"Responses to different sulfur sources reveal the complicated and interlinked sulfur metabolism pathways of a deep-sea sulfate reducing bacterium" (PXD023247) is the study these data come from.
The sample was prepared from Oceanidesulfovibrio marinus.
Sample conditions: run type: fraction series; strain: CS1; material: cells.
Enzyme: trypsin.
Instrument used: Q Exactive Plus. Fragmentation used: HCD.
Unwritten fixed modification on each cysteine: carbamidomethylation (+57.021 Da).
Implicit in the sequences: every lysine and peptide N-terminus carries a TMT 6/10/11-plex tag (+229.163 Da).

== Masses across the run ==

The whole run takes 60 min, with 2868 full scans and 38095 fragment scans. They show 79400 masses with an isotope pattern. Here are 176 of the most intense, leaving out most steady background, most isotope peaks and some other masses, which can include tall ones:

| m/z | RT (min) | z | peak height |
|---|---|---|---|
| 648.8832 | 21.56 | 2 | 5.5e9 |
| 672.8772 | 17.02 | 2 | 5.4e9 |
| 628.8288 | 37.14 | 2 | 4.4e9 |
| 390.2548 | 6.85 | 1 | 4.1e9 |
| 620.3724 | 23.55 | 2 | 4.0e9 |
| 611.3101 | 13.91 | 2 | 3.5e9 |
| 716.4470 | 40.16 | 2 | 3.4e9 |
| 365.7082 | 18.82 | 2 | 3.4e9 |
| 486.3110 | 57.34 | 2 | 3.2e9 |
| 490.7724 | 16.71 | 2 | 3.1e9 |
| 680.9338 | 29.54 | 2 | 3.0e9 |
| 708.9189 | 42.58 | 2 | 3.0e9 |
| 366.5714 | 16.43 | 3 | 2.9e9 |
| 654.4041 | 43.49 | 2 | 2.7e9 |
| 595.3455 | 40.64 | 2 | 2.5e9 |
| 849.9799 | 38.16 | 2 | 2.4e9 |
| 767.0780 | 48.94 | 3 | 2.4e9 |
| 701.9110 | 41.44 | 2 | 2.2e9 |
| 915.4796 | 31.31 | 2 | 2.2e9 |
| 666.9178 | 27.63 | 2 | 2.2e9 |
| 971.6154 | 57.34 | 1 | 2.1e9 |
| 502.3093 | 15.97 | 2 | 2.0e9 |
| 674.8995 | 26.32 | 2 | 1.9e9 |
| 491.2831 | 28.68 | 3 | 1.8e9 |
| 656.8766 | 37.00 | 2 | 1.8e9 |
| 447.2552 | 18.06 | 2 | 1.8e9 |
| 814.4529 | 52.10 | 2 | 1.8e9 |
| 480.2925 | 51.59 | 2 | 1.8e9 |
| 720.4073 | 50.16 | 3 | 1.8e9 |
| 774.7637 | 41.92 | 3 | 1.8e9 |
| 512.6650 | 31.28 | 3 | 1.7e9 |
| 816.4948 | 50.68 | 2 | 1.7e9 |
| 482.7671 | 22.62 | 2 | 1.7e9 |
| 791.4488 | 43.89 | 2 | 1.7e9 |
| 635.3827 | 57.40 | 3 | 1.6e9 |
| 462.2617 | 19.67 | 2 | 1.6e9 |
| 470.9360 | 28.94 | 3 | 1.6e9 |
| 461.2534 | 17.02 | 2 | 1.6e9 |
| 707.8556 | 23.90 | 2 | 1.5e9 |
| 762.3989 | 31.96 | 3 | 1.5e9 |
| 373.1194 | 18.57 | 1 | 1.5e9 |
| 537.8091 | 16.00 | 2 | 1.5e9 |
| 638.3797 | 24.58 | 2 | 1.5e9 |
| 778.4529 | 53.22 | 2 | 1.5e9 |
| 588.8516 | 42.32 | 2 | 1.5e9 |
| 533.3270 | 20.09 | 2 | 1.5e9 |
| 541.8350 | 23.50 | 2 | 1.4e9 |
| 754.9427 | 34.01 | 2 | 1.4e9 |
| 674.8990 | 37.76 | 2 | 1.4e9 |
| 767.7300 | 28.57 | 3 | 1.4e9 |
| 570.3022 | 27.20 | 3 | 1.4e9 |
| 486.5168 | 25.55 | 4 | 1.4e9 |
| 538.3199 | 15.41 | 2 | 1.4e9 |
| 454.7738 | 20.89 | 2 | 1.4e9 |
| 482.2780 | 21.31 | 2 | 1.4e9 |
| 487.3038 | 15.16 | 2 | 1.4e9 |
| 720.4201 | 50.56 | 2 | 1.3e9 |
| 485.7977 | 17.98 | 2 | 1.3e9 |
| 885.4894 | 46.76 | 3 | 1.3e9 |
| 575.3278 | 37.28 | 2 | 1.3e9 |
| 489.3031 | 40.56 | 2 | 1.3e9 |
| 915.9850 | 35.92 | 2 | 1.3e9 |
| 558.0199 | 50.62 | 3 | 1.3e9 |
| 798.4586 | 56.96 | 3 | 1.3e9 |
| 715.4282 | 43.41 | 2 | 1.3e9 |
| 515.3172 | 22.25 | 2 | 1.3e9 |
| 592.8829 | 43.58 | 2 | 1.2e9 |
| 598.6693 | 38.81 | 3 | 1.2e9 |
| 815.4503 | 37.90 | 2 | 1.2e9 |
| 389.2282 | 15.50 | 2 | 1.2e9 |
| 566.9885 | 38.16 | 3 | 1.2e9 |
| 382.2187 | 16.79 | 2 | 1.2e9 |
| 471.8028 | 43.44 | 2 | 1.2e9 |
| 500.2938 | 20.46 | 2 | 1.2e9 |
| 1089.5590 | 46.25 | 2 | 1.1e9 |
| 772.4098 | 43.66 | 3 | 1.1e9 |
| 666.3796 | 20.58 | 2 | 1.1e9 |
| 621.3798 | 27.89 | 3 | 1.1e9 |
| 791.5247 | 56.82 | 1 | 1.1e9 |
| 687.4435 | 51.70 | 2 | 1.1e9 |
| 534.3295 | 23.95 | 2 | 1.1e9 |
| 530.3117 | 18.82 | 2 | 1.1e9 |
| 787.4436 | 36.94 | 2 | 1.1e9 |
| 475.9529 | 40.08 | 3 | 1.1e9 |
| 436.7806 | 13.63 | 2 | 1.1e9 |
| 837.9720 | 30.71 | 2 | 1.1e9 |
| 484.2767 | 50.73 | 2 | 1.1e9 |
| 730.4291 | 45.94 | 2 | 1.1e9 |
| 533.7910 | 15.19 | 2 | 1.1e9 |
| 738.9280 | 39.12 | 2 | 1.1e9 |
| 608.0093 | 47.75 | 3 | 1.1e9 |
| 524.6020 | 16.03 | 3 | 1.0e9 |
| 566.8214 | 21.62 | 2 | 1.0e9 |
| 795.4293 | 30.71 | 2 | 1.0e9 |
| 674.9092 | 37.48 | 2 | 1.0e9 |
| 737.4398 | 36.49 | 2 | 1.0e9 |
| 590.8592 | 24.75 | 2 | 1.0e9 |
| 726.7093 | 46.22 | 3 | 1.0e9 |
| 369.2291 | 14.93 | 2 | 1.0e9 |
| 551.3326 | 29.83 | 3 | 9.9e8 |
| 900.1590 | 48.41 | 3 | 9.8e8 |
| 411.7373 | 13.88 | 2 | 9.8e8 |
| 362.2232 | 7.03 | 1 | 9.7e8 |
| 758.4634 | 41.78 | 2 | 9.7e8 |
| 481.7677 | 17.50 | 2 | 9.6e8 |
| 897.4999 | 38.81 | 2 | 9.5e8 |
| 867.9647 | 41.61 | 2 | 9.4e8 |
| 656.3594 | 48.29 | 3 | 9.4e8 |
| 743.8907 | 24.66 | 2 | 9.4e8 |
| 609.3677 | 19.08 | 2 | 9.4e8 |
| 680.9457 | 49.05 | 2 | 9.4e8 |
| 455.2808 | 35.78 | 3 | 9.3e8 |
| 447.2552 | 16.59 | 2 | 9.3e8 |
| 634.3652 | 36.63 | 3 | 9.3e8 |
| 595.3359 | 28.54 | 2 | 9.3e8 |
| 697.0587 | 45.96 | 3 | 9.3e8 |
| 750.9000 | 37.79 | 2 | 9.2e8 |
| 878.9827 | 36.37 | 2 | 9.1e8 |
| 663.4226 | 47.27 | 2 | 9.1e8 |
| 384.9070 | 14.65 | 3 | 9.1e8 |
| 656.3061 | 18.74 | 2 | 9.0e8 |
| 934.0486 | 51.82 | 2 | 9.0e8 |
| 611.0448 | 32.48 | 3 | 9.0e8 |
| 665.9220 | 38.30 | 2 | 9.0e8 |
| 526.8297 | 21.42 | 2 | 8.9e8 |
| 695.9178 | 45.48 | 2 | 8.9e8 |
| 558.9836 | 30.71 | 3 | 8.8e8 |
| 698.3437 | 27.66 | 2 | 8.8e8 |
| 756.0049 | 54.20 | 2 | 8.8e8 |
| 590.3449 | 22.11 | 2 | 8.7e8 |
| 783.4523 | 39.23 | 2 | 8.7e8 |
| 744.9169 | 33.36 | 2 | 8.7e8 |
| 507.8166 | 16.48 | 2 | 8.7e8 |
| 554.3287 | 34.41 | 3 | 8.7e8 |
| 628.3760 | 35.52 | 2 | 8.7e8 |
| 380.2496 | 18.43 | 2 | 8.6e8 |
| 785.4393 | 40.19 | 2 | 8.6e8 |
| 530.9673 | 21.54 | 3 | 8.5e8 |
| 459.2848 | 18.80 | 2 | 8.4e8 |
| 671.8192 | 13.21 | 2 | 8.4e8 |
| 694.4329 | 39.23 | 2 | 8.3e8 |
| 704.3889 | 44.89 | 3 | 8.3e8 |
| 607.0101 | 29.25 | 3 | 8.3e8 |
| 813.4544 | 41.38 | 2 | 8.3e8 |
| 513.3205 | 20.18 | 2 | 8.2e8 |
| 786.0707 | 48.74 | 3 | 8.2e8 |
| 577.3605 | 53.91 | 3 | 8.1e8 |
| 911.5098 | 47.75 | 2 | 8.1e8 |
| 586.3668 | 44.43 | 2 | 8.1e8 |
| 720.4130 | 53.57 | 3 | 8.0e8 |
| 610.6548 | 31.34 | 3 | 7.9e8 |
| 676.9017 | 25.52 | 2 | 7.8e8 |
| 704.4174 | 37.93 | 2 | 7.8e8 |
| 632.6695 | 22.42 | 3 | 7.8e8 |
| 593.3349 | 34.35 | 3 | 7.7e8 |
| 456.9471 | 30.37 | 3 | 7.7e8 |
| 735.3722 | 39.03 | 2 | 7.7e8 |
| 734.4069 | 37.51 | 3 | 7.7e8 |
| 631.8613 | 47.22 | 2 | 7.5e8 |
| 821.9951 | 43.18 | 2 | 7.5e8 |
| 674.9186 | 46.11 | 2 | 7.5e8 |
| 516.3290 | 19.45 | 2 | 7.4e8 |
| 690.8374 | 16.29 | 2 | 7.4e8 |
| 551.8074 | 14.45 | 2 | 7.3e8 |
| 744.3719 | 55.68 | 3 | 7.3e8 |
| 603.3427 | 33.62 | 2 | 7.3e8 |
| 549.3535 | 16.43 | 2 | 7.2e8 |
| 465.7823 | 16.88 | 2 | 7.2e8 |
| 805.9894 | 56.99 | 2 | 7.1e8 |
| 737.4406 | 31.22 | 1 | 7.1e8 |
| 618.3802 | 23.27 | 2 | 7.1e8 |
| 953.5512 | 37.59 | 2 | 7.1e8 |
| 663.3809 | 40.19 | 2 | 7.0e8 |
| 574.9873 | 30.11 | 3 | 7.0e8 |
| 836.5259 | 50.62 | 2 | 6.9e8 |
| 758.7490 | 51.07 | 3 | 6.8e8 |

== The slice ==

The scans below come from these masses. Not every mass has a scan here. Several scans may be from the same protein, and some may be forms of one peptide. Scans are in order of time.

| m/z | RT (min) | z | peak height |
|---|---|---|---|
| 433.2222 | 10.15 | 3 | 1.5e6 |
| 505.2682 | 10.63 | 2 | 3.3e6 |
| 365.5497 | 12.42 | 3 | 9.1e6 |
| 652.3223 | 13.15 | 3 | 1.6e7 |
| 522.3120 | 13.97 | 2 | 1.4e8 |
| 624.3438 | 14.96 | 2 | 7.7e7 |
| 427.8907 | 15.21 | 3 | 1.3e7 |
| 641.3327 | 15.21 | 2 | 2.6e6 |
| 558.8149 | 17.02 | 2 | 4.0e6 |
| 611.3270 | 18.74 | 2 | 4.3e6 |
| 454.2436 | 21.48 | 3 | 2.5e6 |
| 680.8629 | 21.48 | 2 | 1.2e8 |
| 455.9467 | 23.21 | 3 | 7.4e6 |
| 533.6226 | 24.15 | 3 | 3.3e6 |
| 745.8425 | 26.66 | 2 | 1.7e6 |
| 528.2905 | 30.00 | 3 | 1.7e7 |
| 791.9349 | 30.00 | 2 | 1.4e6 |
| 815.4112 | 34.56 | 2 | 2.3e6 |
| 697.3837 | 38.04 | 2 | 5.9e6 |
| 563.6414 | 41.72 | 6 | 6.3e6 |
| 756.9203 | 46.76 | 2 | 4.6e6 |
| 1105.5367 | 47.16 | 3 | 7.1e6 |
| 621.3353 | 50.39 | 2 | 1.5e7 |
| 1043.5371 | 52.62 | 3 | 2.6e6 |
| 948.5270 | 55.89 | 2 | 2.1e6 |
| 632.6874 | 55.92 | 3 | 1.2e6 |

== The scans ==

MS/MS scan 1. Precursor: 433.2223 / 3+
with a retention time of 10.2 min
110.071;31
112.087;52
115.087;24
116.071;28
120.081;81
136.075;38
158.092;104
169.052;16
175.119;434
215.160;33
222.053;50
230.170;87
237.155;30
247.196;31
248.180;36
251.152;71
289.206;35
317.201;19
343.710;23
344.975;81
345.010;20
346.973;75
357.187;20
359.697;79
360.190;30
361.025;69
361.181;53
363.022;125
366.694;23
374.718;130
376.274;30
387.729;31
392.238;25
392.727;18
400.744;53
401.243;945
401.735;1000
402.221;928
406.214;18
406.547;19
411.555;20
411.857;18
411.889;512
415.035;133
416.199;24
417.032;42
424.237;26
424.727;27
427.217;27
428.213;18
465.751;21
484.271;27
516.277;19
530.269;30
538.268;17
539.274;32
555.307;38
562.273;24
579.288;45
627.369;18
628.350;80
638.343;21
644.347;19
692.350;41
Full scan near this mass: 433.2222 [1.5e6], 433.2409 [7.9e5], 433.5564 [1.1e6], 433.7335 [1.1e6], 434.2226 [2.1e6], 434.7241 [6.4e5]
Assigned peaks:
| m/z | ion |
|---|---|
| 112.087 | imm R-NH3 |
| 120.081 | imm F |
| 158.092 | y1-NH3 |
| 175.119 | y1 |
| 230.170 | cleaved tag |
| 251.152 | b2++ |
| 360.190 | b4++ |
| 361.181 | y3 |
| 411.889 | parent-CH4SO+++ |
| 427.217 | parent-H2O+++ |
| 484.271 | b2-NH3 |
| 555.307 | b3-NH3 |
| 562.273 | b8++ |
| 579.288 | y5 |
Potential peptides:
  RDAM(+15.99)FAGER | 90%
Source protein: Glucose-6-phosphate isomerase (pgi, A0ABX6NKC6)

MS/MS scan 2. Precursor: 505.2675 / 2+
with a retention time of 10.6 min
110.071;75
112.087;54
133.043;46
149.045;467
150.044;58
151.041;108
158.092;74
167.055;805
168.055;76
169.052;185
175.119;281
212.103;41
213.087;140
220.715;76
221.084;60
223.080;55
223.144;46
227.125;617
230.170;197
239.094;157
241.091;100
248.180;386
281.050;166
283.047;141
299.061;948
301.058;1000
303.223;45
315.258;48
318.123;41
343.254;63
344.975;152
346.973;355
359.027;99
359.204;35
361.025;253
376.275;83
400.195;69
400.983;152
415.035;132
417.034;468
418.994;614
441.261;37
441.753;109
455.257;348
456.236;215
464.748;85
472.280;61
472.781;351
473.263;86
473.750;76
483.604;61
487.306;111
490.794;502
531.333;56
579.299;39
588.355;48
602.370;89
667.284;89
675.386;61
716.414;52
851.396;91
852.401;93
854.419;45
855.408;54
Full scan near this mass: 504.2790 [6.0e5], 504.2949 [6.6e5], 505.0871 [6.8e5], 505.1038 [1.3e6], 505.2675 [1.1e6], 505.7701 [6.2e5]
Assigned peaks:
| m/z | ion |
|---|---|
| 112.087 | imm R-NH3 |
| 133.043 | imm C(cam) |
| 158.092 | y1-NH3 |
| 175.119 | y1 |
| 230.170 | cleaved tag |
| 315.258 | a1 |
| 318.123 | y2-NH3 |
| 343.254 | b1 |
| 588.355 | b4 |
| 667.284 | y6 |
| 675.386 | b5 |
Potential peptides:
  LASSSCR | 90%
Source protein: histidine kinase (E8L03_04345, A0ABX6NF29)

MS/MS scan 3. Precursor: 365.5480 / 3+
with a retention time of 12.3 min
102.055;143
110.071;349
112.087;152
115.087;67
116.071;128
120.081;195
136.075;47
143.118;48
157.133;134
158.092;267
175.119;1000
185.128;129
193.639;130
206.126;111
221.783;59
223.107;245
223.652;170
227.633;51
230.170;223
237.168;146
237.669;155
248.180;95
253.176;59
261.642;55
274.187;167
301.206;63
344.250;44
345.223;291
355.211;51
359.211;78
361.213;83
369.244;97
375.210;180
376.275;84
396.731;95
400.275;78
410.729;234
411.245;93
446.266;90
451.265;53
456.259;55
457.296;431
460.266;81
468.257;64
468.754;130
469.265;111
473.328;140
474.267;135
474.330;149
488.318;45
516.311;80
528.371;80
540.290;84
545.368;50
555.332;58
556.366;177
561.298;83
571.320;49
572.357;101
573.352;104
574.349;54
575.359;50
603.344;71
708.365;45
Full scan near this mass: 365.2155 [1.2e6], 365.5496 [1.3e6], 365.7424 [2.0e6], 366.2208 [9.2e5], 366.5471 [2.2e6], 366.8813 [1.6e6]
Assigned peaks:
| m/z | ion |
|---|---|
| 102.055 | imm E |
| 112.087 | imm R-NH3 |
| 120.081 | imm F |
| 158.092 | y1-NH3 |
| 175.119 | y1 |
| 193.639 | b1++ |
| 230.170 | cleaved tag |
| 274.187 | y2 |
| 345.223 | y3 |
| 359.211 | parent-H2O+++ |
| 375.210 | b4++ |
| 410.729 | b5++ |
| 456.259 | y4-H2O |
| 460.266 | b6++ |
| 474.267 | y4 |
| 516.311 | b2-NH3 |
| 561.298 | y5 |
| 603.344 | b3-NH3 |
| 708.365 | y6 |
Potential peptides:
  RFSEAVR picked at isotope +1 | 90%
Source protein: Glucose-6-phosphate isomerase (pgi, A0ABX6NKC6)

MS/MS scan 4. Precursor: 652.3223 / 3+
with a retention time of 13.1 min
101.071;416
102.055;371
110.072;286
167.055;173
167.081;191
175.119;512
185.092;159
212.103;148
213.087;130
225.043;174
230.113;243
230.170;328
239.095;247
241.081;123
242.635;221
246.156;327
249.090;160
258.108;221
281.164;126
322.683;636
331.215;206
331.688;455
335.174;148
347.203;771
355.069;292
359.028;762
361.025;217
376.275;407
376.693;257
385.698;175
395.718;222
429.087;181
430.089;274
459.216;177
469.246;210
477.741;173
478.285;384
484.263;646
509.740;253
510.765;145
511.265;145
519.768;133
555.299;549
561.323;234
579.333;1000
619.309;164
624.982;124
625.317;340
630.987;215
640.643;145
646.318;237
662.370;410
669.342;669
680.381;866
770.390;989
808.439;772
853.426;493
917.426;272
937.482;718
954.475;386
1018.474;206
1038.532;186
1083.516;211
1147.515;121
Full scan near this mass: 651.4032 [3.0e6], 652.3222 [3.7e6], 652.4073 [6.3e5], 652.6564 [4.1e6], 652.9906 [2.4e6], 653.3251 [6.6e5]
Assigned peaks:
| m/z | ion |
|---|---|
| 101.071 | imm Q |
| 102.055 | imm E |
| 110.072 | imm H |
| 175.119 | y1 |
| 212.103 | int(TQ-H2O) |
| 230.113 | int(TQ) |
| 230.170 | cleaved tag |
| 242.635 | y4++ |
| 246.156 | y2 |
| 249.090 | int(TM(+15.99)) |
| 258.108 | int(QE) |
| 331.215 | b1 |
| 335.174 | y6++ |
| 347.203 | y3 |
| 376.693 | y7-H2O++ |
| 385.698 | y7++ |
| 459.216 | y8++ |
| 477.741 | y9-CH4SO++ |
| 478.285 | b2 |
| 484.263 | y4 |
| 509.740 | y9++ |
| 555.299 | y5 |
| 561.323 | b3-H2O |
| 579.333 | b3 |
| 630.987 | parent-CH4SO+++ |
| 646.318 | parent-H2O+++ |
| 662.370 | b4-H2O |
| 669.342 | y6 |
| 680.381 | b4 |
| 770.390 | y7 |
| 808.439 | b5 |
| 853.426 | y8-CH4SO |
| 917.426 | y8 |
| 937.482 | b6 |
| 954.475 | y9-CH4SO |
| 1018.474 | y9 |
| 1038.532 | b7 |
| 1083.516 | y10-CH4SO |
| 1147.515 | y10 |
Potential peptides:
  TFTTQETM(+15.99)TNAHTAR | 99%
Source protein: Glucose-6-phosphate isomerase (pgi, A0ABX6NKC6)

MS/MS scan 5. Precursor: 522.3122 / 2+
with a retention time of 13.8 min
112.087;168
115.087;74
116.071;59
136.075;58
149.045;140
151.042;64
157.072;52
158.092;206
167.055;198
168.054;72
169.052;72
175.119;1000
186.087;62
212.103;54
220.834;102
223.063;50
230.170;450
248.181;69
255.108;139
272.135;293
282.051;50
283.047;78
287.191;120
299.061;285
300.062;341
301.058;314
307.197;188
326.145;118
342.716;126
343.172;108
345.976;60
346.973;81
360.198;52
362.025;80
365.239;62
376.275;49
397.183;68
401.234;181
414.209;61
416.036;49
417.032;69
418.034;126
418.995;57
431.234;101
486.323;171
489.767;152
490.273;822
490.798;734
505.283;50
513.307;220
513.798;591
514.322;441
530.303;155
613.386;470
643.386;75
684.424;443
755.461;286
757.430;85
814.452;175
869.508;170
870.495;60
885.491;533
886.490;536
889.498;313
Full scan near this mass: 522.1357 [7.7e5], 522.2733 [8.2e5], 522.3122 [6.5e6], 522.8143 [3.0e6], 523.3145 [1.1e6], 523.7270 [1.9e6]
Assigned peaks:
| m/z | ion |
|---|---|
| 112.087 | imm R-NH3 |
| 158.092 | y1-NH3 |
| 175.119 | y1 |
| 186.087 | int(AN) |
| 230.170 | cleaved tag |
| 272.135 | y2-NH3 |
| 287.191 | b1 |
| 343.172 | y3-NH3 |
| 360.198 | y3 |
| 401.234 | b2 |
| 414.209 | y4-NH3 |
| 431.234 | y4 |
| 486.323 | a3 |
| 513.307 | parent-H2O++ |
| 513.798 | parent-NH3++ |
| 514.322 | b3 |
| 530.303 | y5 |
| 613.386 | b4 |
| 643.386 | y6 |
| 684.424 | b5 |
| 755.461 | b6 |
| 757.430 | y7 |
| 869.508 | b7 |
Potential peptides:
  GNIVAANR | 99%
Source protein: Ldh family oxidoreductase (DQK91_15650, A0A6P1ZEJ5)

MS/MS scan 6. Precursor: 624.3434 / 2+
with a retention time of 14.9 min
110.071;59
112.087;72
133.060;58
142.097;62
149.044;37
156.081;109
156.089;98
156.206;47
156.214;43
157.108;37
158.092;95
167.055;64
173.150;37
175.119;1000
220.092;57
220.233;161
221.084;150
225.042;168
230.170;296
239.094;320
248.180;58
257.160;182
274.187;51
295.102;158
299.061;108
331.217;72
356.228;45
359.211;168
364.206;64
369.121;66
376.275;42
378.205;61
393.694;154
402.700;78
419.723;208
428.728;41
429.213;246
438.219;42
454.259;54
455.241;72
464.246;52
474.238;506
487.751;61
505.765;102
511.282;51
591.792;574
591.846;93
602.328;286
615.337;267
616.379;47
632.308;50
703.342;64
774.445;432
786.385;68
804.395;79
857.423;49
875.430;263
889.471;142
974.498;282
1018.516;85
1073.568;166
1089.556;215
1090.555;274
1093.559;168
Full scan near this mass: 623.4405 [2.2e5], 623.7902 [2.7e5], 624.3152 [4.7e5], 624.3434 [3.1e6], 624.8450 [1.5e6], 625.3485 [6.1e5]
Assigned peaks:
| m/z | ion |
|---|---|
| 112.087 | imm R-NH3 |
| 157.108 | y1-H2O |
| 158.092 | y1-NH3 |
| 175.119 | y1 |
| 230.170 | cleaved tag |
| 257.160 | y2-NH3 |
| 274.187 | y2 |
| 331.217 | a1 |
| 356.228 | y3-NH3 |
| 359.211 | b1 |
| 474.238 | b2 |
| 615.337 | parent-H2O++ |
| 616.379 | y6 |
| 632.308 | b4 |
| 703.342 | b5 |
| 774.445 | y8 |
| 786.385 | b6-H2O |
| 804.395 | b6 |
| 857.423 | b7-H2O |
| 875.430 | b7 |
| 889.471 | y9 |
| 974.498 | b8 |
| 1073.568 | b9 |
Potential peptides:
  EN(+0.98)GTATAVVR | 99%
Source protein: Ldh family oxidoreductase (DQK91_15650, A0A6P1ZEJ5)

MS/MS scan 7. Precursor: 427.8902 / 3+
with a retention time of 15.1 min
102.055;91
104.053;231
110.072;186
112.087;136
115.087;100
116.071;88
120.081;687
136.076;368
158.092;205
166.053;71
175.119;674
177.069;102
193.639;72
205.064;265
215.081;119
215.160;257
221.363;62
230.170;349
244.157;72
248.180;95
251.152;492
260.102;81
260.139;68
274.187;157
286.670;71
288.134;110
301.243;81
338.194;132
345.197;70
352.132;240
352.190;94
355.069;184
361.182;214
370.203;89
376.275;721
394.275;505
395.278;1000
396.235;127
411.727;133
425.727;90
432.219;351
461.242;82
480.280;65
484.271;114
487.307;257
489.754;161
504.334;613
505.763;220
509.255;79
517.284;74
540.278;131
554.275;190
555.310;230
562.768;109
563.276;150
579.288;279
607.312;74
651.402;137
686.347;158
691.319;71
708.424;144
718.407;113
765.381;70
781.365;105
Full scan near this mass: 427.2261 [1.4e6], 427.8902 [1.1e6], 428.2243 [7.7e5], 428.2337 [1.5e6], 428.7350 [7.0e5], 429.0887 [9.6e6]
Against scan 1, this peptide measures about 16.00 Da lighter. The peaks in common include scan 1's b2++, y1, y3 and y5. Moved by the same mass, divided by the ion's charge: scan 1's b4++ to 352.190, b8++ to 554.275.
Assigned peaks:
| m/z | ion |
|---|---|
| 102.055 | imm E |
| 104.053 | imm M |
| 112.087 | imm R-NH3 |
| 120.081 | imm F |
| 158.092 | y1-NH3 |
| 175.119 | y1 |
| 193.639 | b1++ |
| 230.170 | cleaved tag |
| 251.152 | b2++ |
| 286.670 | b3++ |
| 352.190 | b4++ |
| 361.182 | y3 |
| 425.727 | b5++ |
| 432.219 | y4 |
| 461.242 | b6++ |
| 484.271 | b2-NH3 |
| 489.754 | b7++ |
| 554.275 | b8++ |
| 555.310 | b3-NH3 |
| 579.288 | y5 |
| 686.347 | b4-NH3 |
| 781.365 | y7 |
Potential peptides:
  RDAMFAGER | 99%
Source protein: Glucose-6-phosphate isomerase (pgi, A0ABX6NKC6)

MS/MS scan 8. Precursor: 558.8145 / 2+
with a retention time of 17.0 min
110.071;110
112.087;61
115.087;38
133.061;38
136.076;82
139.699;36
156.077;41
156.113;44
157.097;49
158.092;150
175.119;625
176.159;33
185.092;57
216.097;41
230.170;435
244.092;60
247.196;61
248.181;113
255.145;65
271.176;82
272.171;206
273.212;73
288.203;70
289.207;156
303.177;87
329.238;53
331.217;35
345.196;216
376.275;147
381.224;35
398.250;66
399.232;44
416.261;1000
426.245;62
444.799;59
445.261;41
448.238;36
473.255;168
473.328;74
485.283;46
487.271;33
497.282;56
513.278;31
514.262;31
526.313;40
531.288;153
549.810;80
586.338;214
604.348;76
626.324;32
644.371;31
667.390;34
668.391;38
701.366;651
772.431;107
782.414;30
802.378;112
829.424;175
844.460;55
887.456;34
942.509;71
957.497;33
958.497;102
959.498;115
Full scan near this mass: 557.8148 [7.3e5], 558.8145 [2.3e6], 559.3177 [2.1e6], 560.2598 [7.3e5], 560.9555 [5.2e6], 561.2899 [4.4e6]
Assigned peaks:
| m/z | ion |
|---|---|
| 112.087 | imm R-NH3 |
| 158.092 | y1-NH3 |
| 175.119 | y1 |
| 216.097 | int(N(+0.98)Q-CO) |
| 230.170 | cleaved tag |
| 244.092 | int(N(+0.98)Q) |
| 271.176 | y2-NH3 |
| 288.203 | y2 |
| 345.196 | b1 |
| 398.250 | y3-H2O |
| 399.232 | y3-NH3 |
| 416.261 | y3 |
| 445.261 | a2 |
| 473.255 | b2 |
| 513.278 | y4-H2O |
| 514.262 | y4-NH3 |
| 531.288 | y4 |
| 549.810 | parent-H2O++ |
| 586.338 | b3 |
| 644.371 | y5 |
| 701.366 | b4 |
| 772.431 | y6 |
| 829.424 | b5 |
| 942.509 | b6 |
Potential peptides:
  DQIN(+0.98)QLR | 99%
Source protein: RsbT co-antagonist protein RsbRD N-terminal domain-containing protein (DQK91_17330, A0A6P1ZC14)

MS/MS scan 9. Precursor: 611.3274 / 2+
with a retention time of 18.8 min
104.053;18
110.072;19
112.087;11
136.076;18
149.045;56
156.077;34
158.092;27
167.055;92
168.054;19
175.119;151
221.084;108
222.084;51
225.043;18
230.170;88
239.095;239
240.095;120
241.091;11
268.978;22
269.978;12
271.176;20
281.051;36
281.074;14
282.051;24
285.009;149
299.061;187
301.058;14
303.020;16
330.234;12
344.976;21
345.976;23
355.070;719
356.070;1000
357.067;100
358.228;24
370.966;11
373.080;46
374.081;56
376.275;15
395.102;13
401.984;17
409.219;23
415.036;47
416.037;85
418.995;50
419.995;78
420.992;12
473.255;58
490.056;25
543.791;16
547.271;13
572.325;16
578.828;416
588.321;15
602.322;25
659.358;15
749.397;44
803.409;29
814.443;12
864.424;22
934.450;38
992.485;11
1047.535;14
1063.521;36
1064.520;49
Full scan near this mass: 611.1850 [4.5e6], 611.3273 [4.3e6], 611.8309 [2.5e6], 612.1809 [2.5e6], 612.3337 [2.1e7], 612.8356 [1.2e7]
Assigned peaks:
| m/z | ion |
|---|---|
| 104.053 | imm M |
| 112.087 | imm R-NH3 |
| 158.092 | y1-NH3 |
| 175.119 | y1 |
| 230.170 | cleaved tag |
| 271.176 | y2-NH3 |
| 330.234 | a1 |
| 358.228 | b1 |
| 473.255 | b2 |
| 572.325 | b3 |
| 602.322 | parent-H2O++ |
| 659.358 | b4 |
| 749.397 | y7 |
| 803.409 | b6 |
| 864.424 | y8 |
| 934.450 | b7 |
| 1047.535 | b8 |
Potential peptides:
  QDVSGSMIR | 90%
Source protein: Probable nicotinate-nucleotide adenylyltransferase (nadD, A0A6P1ZIG3)

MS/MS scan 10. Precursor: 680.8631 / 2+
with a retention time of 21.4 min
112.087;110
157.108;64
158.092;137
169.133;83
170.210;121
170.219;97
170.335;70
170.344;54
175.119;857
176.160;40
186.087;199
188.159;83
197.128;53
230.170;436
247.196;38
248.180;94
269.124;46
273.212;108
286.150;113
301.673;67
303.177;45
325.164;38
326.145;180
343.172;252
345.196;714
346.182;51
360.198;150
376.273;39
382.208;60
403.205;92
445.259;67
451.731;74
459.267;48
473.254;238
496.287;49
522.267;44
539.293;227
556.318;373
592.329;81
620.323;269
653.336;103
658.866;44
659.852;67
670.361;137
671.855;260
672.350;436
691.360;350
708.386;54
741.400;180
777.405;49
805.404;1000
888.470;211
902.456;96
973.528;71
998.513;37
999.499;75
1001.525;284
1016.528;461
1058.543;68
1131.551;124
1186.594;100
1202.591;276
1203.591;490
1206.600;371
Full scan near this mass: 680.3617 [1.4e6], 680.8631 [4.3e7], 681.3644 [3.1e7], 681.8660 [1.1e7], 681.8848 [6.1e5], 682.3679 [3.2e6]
Assigned peaks:
| m/z | ion |
|---|---|
| 112.087 | imm R-NH3 |
| 157.108 | y1-H2O |
| 158.092 | y1-NH3 |
| 169.133 | int(PV-CO) |
| 175.119 | y1 |
| 186.087 | int(AN) |
| 197.128 | int(PV) |
| 230.170 | cleaved tag |
| 286.150 | y2-NH3 |
| 303.177 | y2 |
| 343.172 | y3-NH3 |
| 345.196 | b1 |
| 360.198 | y3 |
| 382.208 | int(ANPV) |
| 445.259 | a2 |
| 459.267 | y4 |
| 473.254 | b2 |
| 539.293 | y5-NH3 |
| 556.318 | y5 |
| 592.329 | a3 |
| 620.323 | b3 |
| 653.336 | y6-NH3 |
| 670.361 | y6 |
| 671.855 | parent-H2O++ |
| 672.350 | parent-NH3++ |
| 691.360 | b4 |
| 741.400 | y7 |
| 777.405 | a5 |
| 805.404 | b5 |
| 888.470 | y8 |
| 902.456 | b6 |
| 973.528 | a7 |
| 999.499 | y9-NH3 |
| 1001.525 | b7 |
| 1016.528 | y9 |
| 1058.543 | b8 |
| 1186.594 | b9 |
Potential peptides:
  DQFANPVGQR | 99%
Source protein: RsbT co-antagonist protein RsbRD N-terminal domain-containing protein (DQK91_17330, A0A6P1ZC14)

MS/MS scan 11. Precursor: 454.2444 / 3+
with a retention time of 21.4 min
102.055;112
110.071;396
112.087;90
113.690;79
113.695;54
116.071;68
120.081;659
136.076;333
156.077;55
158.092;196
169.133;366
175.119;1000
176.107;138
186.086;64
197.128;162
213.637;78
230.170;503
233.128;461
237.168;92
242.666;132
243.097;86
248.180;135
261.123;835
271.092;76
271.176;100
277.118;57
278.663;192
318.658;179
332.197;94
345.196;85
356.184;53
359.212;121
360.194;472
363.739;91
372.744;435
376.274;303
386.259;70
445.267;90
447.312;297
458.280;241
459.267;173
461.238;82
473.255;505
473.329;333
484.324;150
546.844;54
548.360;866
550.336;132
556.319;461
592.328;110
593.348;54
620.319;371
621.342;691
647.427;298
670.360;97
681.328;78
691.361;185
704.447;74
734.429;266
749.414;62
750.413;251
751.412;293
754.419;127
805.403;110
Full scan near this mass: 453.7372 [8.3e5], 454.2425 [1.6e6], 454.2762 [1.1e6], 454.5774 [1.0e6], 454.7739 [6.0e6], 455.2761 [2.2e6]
Same neutral mass as scan 10, in a different charge state and at about the same time. The peaks in common include scan 10's b3, b4, b5, y1, y3, y4, y5 and y6.
Assigned peaks:
| m/z | ion |
|---|---|
| 112.087 | imm R-NH3 |
| 120.081 | imm F |
| 158.092 | y1-NH3 |
| 175.119 | y1 |
| 230.170 | cleaved tag |
| 278.663 | y5++ |
| 345.196 | b1 |
| 360.194 | y3 |
| 459.267 | y4 |
| 473.255 | b2 |
| 556.319 | y5 |
| 592.328 | a3 |
| 620.319 | b3 |
| 670.360 | y6 |
| 691.361 | b4 |
| 805.403 | b5 |
Potential peptides:
  DQFANPVGQR | 99%
Source protein: RsbT co-antagonist protein RsbRD N-terminal domain-containing protein (DQK91_17330, A0A6P1ZC14)

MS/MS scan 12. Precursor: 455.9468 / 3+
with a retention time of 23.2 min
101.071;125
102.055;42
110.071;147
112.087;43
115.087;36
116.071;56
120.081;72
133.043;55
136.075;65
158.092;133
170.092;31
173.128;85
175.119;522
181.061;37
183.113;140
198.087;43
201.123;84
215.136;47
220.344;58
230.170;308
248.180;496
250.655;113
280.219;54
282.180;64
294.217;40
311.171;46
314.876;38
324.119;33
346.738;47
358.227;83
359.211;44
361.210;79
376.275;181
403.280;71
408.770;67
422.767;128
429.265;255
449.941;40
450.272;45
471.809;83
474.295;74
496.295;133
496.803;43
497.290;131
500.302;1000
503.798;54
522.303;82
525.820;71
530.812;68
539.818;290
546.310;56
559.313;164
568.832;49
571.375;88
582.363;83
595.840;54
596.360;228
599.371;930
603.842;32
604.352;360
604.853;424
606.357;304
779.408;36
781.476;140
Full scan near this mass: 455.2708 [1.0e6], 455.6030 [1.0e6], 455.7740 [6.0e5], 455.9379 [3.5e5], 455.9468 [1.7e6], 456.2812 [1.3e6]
Assigned peaks:
| m/z | ion |
|---|---|
| 101.071 | imm Q |
| 102.055 | imm E |
| 112.087 | imm R-NH3 |
| 120.081 | imm F |
| 158.092 | y1-NH3 |
| 175.119 | y1 |
| 230.170 | cleaved tag |
| 294.217 | b1++ |
| 422.767 | b3++ |
| 449.941 | parent-H2O+++ |
| 450.272 | parent-NH3+++ |
| 522.303 | y4 |
| 530.812 | b5-H2O++ |
| 539.818 | b5++ |
| 596.360 | b6++ |
| 779.408 | y6 |
Potential peptides:
  KQEFSLR | 98%
Source protein: histidine kinase (E8L03_04345, A0ABX6NF29)

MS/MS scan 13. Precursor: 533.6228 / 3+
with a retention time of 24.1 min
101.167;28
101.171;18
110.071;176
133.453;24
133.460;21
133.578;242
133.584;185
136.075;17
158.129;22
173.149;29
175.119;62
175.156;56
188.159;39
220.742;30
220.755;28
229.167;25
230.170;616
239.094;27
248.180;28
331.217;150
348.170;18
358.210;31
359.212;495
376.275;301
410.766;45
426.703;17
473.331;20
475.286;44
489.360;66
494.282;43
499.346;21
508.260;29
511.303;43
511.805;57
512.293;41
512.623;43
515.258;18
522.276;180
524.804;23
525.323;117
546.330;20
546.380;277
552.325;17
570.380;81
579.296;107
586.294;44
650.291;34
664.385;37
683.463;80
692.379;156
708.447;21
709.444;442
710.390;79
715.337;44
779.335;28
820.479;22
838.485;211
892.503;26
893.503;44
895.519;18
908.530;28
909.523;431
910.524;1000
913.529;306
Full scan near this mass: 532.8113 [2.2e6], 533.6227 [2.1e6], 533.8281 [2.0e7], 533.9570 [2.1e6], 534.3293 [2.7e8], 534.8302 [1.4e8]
Assigned peaks:
| m/z | ion |
|---|---|
| 110.071 | imm H |
| 175.119 | y1 |
| 230.170 | cleaved tag |
| 410.766 | b6++ |
| 475.286 | b7++ |
| 499.346 | b3 |
| 512.293 | parent-CH4SO+++ |
| 512.623 | parent-CH4SO+++ 13C |
| 515.258 | y5-CH4SO |
| 546.330 | b9++ |
| 570.380 | b4 |
| 586.294 | y6-CH4SO |
| 650.291 | y6 |
| 683.463 | b5 |
| 715.337 | y7-CH4SO |
| 779.335 | y7 |
Potential peptides:
  VAVALHEAAGM(+15.99)ER | 90%
Source protein: Probable nicotinate-nucleotide adenylyltransferase (nadD, A0A6P1ZIG3)

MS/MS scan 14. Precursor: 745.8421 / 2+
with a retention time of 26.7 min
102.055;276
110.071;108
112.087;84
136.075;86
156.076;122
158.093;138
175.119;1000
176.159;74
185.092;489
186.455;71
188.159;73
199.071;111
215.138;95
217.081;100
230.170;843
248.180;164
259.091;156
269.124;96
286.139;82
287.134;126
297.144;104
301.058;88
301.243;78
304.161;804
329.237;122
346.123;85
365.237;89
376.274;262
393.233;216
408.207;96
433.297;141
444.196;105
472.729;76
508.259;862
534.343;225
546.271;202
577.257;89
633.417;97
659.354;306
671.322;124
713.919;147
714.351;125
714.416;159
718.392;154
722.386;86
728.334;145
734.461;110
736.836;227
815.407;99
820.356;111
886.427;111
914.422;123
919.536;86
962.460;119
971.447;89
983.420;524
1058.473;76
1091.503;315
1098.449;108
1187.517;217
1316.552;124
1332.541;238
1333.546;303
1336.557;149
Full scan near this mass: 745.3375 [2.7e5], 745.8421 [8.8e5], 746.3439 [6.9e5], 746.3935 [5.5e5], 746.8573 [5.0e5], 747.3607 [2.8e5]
Assigned peaks:
| m/z | ion |
|---|---|
| 102.055 | imm E |
| 112.087 | imm R-NH3 |
| 136.075 | imm Y |
| 158.093 | y1-NH3 |
| 175.119 | y1 |
| 199.071 | int(SE-H2O) |
| 217.081 | int(SE) |
| 230.170 | cleaved tag |
| 259.091 | int(EE) |
| 287.134 | y2-NH3 |
| 304.161 | y2 |
| 346.123 | int(SEE) |
| 365.237 | a1 |
| 393.233 | b1 |
| 508.259 | b2 |
| 577.257 | y5 |
| 671.322 | b3 |
| 736.836 | parent-H2O++ |
| 820.356 | y7 |
| 886.427 | a5 |
| 914.422 | b5 |
| 971.447 | b6 |
| 983.420 | y8 |
| 1058.473 | b7 |
| 1098.449 | y9 |
| 1187.517 | b8 |
| 1316.552 | b9 |
Potential peptides:
  YDYGWGSEER | 99%
Source protein: Polysaccharide deacetylase (E8L03_13045, A0ABX6NHU7)

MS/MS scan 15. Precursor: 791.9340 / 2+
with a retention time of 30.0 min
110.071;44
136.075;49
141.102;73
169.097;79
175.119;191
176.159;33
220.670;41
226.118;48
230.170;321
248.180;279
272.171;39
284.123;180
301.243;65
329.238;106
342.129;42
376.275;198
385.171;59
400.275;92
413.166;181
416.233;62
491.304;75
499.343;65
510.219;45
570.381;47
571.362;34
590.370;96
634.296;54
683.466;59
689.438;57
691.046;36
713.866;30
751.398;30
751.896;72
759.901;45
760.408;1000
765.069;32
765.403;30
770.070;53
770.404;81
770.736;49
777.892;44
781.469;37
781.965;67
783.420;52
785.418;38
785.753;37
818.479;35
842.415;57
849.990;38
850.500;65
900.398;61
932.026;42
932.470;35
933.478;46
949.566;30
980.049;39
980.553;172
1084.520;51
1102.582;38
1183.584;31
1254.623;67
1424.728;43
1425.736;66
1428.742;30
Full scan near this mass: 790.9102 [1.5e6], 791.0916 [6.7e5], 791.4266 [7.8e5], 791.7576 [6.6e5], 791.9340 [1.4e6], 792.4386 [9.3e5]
Relative to scan 13, this peptide measures about 15.99 Da lighter. The peaks in common include that scan's b3, b4, b5 and y1. Moved by the same mass: that scan's y6 to 634.296.
Assigned peaks:
| m/z | ion |
|---|---|
| 110.071 | imm H |
| 175.119 | y1 |
| 230.170 | cleaved tag |
| 301.243 | a1 |
| 329.238 | b1 |
| 400.275 | b2 |
| 499.343 | b3 |
| 570.381 | b4 |
| 634.296 | y6 |
| 683.466 | b5 |
| 783.420 | parent-NH3++ |
| 900.398 | y8 |
| 949.566 | b7 |
| 1084.520 | y10 |
| 1183.584 | y11 |
| 1254.623 | y12 |
Potential peptides:
  VAVALHEAAGMER | 99%
Source protein: Probable nicotinate-nucleotide adenylyltransferase (nadD, A0A6P1ZIG3)

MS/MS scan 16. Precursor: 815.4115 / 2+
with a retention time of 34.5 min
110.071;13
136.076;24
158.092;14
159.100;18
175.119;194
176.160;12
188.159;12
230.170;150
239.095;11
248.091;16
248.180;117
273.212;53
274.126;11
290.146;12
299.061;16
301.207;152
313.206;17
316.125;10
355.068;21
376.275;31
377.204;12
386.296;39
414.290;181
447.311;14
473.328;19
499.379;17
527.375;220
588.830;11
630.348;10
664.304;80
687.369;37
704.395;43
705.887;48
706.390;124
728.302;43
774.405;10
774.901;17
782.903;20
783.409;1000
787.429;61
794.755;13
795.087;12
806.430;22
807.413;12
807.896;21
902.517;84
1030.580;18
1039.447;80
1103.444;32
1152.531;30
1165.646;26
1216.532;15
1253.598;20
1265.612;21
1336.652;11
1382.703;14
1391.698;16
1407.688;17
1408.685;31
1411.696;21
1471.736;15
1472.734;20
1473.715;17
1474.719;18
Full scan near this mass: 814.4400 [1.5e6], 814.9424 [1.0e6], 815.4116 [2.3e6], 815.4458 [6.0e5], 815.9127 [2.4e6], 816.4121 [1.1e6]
Assigned peaks:
| m/z | ion |
|---|---|
| 136.076 | imm Y |
| 158.092 | y1-NH3 |
| 175.119 | y1 |
| 230.170 | cleaved tag |
| 273.212 | a1 |
| 290.146 | y2 |
| 301.207 | b1 |
| 386.296 | a2 |
| 414.290 | b2 |
| 499.379 | a3 |
| 527.375 | b3 |
| 664.304 | y5-CH4SO |
| 728.302 | y5 |
| 783.409 | parent-CH4SO++ |
| 902.517 | b6 |
| 1030.580 | b7 |
| 1039.447 | y8-CH4SO |
| 1103.444 | y8 |
| 1152.531 | y9-CH4SO |
| 1216.532 | y9 |
| 1265.612 | y10-CH4SO |
| 1391.698 | b10-CH4SO |
Potential peptides:
  AILPYDQYM(+15.99)DR | 99%
Source protein: Glucose-6-phosphate isomerase (pgi, A0ABX6NKC6)

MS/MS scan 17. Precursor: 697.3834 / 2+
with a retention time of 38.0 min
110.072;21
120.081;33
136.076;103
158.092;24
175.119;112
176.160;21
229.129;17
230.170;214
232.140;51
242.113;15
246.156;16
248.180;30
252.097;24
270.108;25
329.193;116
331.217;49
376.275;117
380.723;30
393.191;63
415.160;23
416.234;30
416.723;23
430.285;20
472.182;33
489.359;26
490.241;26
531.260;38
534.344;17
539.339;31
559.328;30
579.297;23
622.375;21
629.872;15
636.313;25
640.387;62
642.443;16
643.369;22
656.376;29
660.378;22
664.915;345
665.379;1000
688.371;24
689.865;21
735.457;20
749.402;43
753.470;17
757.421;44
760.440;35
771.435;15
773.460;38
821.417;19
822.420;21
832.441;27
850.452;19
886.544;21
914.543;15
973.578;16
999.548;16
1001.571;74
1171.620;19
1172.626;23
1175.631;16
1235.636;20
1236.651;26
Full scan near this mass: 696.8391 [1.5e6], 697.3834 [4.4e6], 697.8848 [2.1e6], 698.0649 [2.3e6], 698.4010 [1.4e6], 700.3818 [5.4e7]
Assigned peaks:
| m/z | ion |
|---|---|
| 158.092 | y1-NH3 |
| 175.119 | y1 |
| 229.129 | y2-NH3 |
| 230.170 | cleaved tag |
| 246.156 | y2 |
| 329.193 | y3-CH4SO |
| 331.217 | b1 |
| 393.191 | y3 |
| 430.285 | b2 |
| 559.328 | b3 |
| 660.378 | b4 |
| 665.379 | parent-CH4SO++ |
| 688.371 | parent-H2O++ |
| 771.435 | y7-CH4SO |
| 773.460 | b5 |
| 886.544 | b6 |
| 973.578 | a7 |
| 999.548 | y9-CH4SO |
| 1001.571 | b7 |
Potential peptides:
  TVETLLDM(+15.99)AR | 90%
Source protein: Ldh family oxidoreductase (DQK91_15650, A0A6P1ZEJ5)

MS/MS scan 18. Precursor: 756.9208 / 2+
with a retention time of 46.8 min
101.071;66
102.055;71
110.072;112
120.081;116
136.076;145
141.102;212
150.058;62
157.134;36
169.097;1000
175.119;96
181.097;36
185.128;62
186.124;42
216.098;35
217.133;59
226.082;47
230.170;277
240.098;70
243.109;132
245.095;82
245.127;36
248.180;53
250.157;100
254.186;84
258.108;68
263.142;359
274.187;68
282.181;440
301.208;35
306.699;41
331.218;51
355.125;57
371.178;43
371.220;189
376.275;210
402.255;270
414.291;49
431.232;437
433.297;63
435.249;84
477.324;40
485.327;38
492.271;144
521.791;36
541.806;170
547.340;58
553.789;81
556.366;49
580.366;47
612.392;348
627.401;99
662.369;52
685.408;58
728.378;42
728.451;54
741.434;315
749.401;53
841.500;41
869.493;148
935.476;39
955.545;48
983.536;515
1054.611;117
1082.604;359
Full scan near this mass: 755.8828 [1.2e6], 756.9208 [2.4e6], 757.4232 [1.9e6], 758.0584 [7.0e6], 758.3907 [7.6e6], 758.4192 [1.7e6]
Assigned peaks:
| m/z | ion |
|---|---|
| 101.071 | imm Q |
| 102.055 | imm E |
| 150.058 | y1 |
| 230.170 | cleaved tag |
| 263.142 | y2 |
| 282.181 | int(APL) |
| 331.218 | b1 |
| 402.255 | b2 |
| 431.232 | y4 |
| 612.392 | b4 |
| 741.434 | b5 |
| 841.500 | a6 |
| 869.493 | b6 |
| 955.545 | a7 |
| 983.536 | b7 |
| 1054.611 | a8 |
| 1082.604 | b8 |
Potential peptides:
  TAPLEQNVPAIM | 99%
Source protein: Glucose-6-phosphate isomerase (pgi, A0ABX6NKC6)

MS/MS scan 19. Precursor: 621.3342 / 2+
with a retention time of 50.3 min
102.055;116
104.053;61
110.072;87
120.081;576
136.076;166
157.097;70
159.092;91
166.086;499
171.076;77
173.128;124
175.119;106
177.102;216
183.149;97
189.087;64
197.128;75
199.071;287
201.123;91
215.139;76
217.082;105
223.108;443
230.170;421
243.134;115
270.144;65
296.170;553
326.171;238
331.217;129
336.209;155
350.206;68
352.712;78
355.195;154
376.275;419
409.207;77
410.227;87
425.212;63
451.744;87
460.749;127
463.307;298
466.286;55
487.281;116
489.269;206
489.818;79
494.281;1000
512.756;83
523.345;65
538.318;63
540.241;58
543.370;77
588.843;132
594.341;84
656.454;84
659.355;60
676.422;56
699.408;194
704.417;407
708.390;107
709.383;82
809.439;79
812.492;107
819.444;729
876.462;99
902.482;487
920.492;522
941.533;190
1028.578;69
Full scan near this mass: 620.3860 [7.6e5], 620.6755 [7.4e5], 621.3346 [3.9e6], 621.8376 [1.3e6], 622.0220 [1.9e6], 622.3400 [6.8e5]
Assigned peaks:
| m/z | ion |
|---|---|
| 120.081 | imm F |
| 136.076 | imm Y |
| 157.097 | int(VG) |
| 166.086 | y1 |
| 173.128 | int(TV-CO) |
| 189.087 | int(DT-CO) |
| 199.071 | int(DT-H2O) |
| 201.123 | int(TV) |
| 217.082 | int(DT) |
| 223.108 | y2 |
| 230.170 | cleaved tag |
| 326.171 | int(PLD) |
| 331.217 | b1 |
| 466.286 | a2 |
| 494.281 | b2 |
| 676.422 | a4 |
| 704.417 | b4 |
| 819.444 | b5 |
| 902.482 | b6-H2O |
| 920.492 | b6 |
Potential peptides:
  TYPLDTVGF | 99%
Source protein: RsbT co-antagonist protein RsbRD N-terminal domain-containing protein (DQK91_17330, A0A6P1ZC14)

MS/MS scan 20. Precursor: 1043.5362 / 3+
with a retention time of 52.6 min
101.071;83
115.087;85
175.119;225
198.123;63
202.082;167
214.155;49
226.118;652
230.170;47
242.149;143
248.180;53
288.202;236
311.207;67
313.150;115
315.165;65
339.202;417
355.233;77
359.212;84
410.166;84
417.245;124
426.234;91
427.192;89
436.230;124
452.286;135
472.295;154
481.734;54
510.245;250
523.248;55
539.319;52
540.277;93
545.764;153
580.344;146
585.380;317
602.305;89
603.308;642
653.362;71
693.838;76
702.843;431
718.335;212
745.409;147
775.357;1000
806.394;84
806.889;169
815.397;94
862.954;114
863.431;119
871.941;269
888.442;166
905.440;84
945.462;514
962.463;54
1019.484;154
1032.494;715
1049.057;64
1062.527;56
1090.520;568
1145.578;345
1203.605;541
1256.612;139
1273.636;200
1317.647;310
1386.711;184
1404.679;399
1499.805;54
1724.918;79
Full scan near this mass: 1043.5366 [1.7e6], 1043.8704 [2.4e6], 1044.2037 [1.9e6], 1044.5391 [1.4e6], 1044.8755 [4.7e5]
Assigned peaks: no assignments
Potential peptides: no confident match

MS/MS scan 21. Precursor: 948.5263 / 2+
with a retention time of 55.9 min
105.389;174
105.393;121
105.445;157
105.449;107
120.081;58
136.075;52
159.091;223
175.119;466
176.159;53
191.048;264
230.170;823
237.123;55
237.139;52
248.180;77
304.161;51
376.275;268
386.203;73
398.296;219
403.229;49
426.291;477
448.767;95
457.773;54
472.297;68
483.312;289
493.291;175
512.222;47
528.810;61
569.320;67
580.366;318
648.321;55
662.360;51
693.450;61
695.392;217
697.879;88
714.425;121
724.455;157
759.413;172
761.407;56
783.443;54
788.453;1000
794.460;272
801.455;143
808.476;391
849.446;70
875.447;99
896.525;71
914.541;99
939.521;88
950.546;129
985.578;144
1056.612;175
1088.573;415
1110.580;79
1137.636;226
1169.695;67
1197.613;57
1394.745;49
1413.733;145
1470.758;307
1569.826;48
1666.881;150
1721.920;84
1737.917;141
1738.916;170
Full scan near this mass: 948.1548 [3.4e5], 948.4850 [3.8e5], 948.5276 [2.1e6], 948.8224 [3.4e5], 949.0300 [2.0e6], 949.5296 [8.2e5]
Assigned peaks:
| m/z | ion |
|---|---|
| 159.091 | imm W |
| 175.119 | y1 |
| 230.170 | cleaved tag |
| 304.161 | y2 |
| 386.203 | y3-NH3 |
| 398.296 | a2 |
| 403.229 | y3 |
| 426.291 | b2 |
| 483.312 | b3 |
| 580.366 | b4 |
| 693.450 | b5 |
| 759.413 | y6 |
| 808.476 | b6 |
| 939.521 | parent-H2O++ |
| 1088.573 | y9 |
| 1137.636 | b9 |
| 1394.745 | b11 |
| 1413.733 | y12 |
| 1470.758 | y13 |
| 1569.826 | y14 |
| 1721.920 | b14 |
Potential peptides:
  PVGPLDSLEWAVVER | 99%
Source protein: Polysaccharide deacetylase (E8L03_13045, A0ABX6NHU7)

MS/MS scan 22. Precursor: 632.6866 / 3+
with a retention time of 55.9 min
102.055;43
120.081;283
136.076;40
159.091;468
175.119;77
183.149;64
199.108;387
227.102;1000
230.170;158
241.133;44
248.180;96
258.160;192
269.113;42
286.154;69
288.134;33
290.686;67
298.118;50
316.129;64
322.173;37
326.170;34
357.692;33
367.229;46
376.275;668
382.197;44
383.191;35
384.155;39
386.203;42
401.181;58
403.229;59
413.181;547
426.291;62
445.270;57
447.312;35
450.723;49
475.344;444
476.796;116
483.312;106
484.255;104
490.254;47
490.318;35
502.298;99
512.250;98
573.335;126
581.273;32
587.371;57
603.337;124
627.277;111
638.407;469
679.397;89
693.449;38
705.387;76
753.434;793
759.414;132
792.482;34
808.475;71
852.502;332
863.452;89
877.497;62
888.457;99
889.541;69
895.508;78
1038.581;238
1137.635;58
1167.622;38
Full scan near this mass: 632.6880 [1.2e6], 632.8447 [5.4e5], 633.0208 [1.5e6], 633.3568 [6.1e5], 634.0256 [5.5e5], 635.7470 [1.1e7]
The same neutral mass as scan 21, at another charge and at about the same time. The peaks in common include scan 21's b2, b3, b5, b6, b9, y1, y3 and y6.
Assigned peaks:
| m/z | ion |
|---|---|
| 102.055 | imm E |
| 159.091 | imm W |
| 175.119 | y1 |
| 230.170 | cleaved tag |
| 286.154 | y2-H2O |
| 386.203 | y3-NH3 |
| 403.229 | y3 |
| 426.291 | b2 |
| 483.312 | b3 |
| 502.298 | y4 |
| 573.335 | y5 |
| 693.449 | b5 |
| 759.414 | y6 |
| 808.475 | b6 |
| 877.497 | b7-H2O |
| 888.457 | y7 |
| 895.508 | b7 |
| 1137.635 | b9 |
Potential peptides:
  PVGPLDSLEWAVVER | 99%
Source protein: Polysaccharide deacetylase (E8L03_13045, A0ABX6NHU7)

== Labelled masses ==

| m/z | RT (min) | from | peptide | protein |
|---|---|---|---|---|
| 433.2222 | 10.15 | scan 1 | RDAM(+15.99)FAGER | pgi |
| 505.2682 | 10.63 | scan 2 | LASSSCR | histidine kinase (A0ABX6NF29) |
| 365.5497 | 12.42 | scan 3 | RFSEAVR picked at isotope +1 | pgi |
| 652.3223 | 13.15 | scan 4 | TFTTQETM(+15.99)TNAHTAR | pgi |
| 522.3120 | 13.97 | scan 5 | GNIVAANR | Ldh family oxidoreductase (A0A6P1ZEJ5) |
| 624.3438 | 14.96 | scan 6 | EN(+0.98)GTATAVVR | Ldh family oxidoreductase (A0A6P1ZEJ5) |
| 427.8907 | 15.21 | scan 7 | RDAMFAGER | pgi |
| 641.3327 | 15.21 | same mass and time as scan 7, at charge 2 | RDAMFAGER | pgi |
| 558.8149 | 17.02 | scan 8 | DQIN(+0.98)QLR | RsbT co-antagonist protein RsbRD N-terminal domain-containing protein (A0A6P1ZC14) |
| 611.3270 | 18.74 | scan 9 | QDVSGSMIR | nadD |
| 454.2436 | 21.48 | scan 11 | DQFANPVGQR | RsbT co-antagonist protein RsbRD N-terminal domain-containing protein (A0A6P1ZC14) |
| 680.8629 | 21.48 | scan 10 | DQFANPVGQR | RsbT co-antagonist protein RsbRD N-terminal domain-containing protein (A0A6P1ZC14) |
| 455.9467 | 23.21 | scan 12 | KQEFSLR | histidine kinase (A0ABX6NF29) |
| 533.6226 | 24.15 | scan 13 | VAVALHEAAGM(+15.99)ER | nadD |
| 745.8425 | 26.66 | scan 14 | YDYGWGSEER | Polysaccharide deacetylase (A0ABX6NHU7) |
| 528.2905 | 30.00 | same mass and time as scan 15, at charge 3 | VAVALHEAAGMER | nadD |
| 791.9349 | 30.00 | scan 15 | VAVALHEAAGMER | nadD |
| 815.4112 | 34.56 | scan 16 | AILPYDQYM(+15.99)DR | pgi |
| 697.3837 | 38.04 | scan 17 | TVETLLDM(+15.99)AR | Ldh family oxidoreductase (A0A6P1ZEJ5) |
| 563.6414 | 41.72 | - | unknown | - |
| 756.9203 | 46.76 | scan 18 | TAPLEQNVPAIM | pgi |
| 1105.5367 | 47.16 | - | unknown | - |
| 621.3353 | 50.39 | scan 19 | TYPLDTVGF | RsbT co-antagonist protein RsbRD N-terminal domain-containing protein (A0A6P1ZC14) |
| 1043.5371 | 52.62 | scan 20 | unknown | - |
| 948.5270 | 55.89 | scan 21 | PVGPLDSLEWAVVER | Polysaccharide deacetylase (A0ABX6NHU7) |
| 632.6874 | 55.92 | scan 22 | PVGPLDSLEWAVVER | Polysaccharide deacetylase (A0ABX6NHU7) |

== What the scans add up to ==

- Scans 1, 3, 4, 7, 16 and 18: 5 peptides of Glucose-6-phosphate isomerase (pgi, A0ABX6NKC6). These scans cover residues 76-84, 130-136, 210-224, 307-318 and 335-345 of its 552 residues.
- Scans 2 and 12: 2 peptides of histidine kinase (E8L03_04345, A0ABX6NF29). These scans cover residues 191-197 and 300-306 of its 631 residues.
- Scans 5, 6 and 17: 3 peptides of Ldh family oxidoreductase (DQK91_15650, A0A6P1ZEJ5). These scans cover residues 98-117 and 188-195 of its 355 residues.
- Scans 8, 10, 11 and 19: 3 peptides of RsbT co-antagonist protein RsbRD N-terminal domain-containing protein (DQK91_17330, A0A6P1ZC14). These scans cover residues 25-33, 39-48 and 142-148 of its 179 residues.
- Scans 9, 13 and 15: 2 peptides of Probable nicotinate-nucleotide adenylyltransferase (nadD, A0A6P1ZIG3). These scans cover residues 43-55 and 225-233 of its 273 residues.
- Scans 14, 21 and 22: 2 peptides of Polysaccharide deacetylase (E8L03_13045, A0ABX6NHU7). These scans cover residues 197-211 and 433-442 of its 516 residues.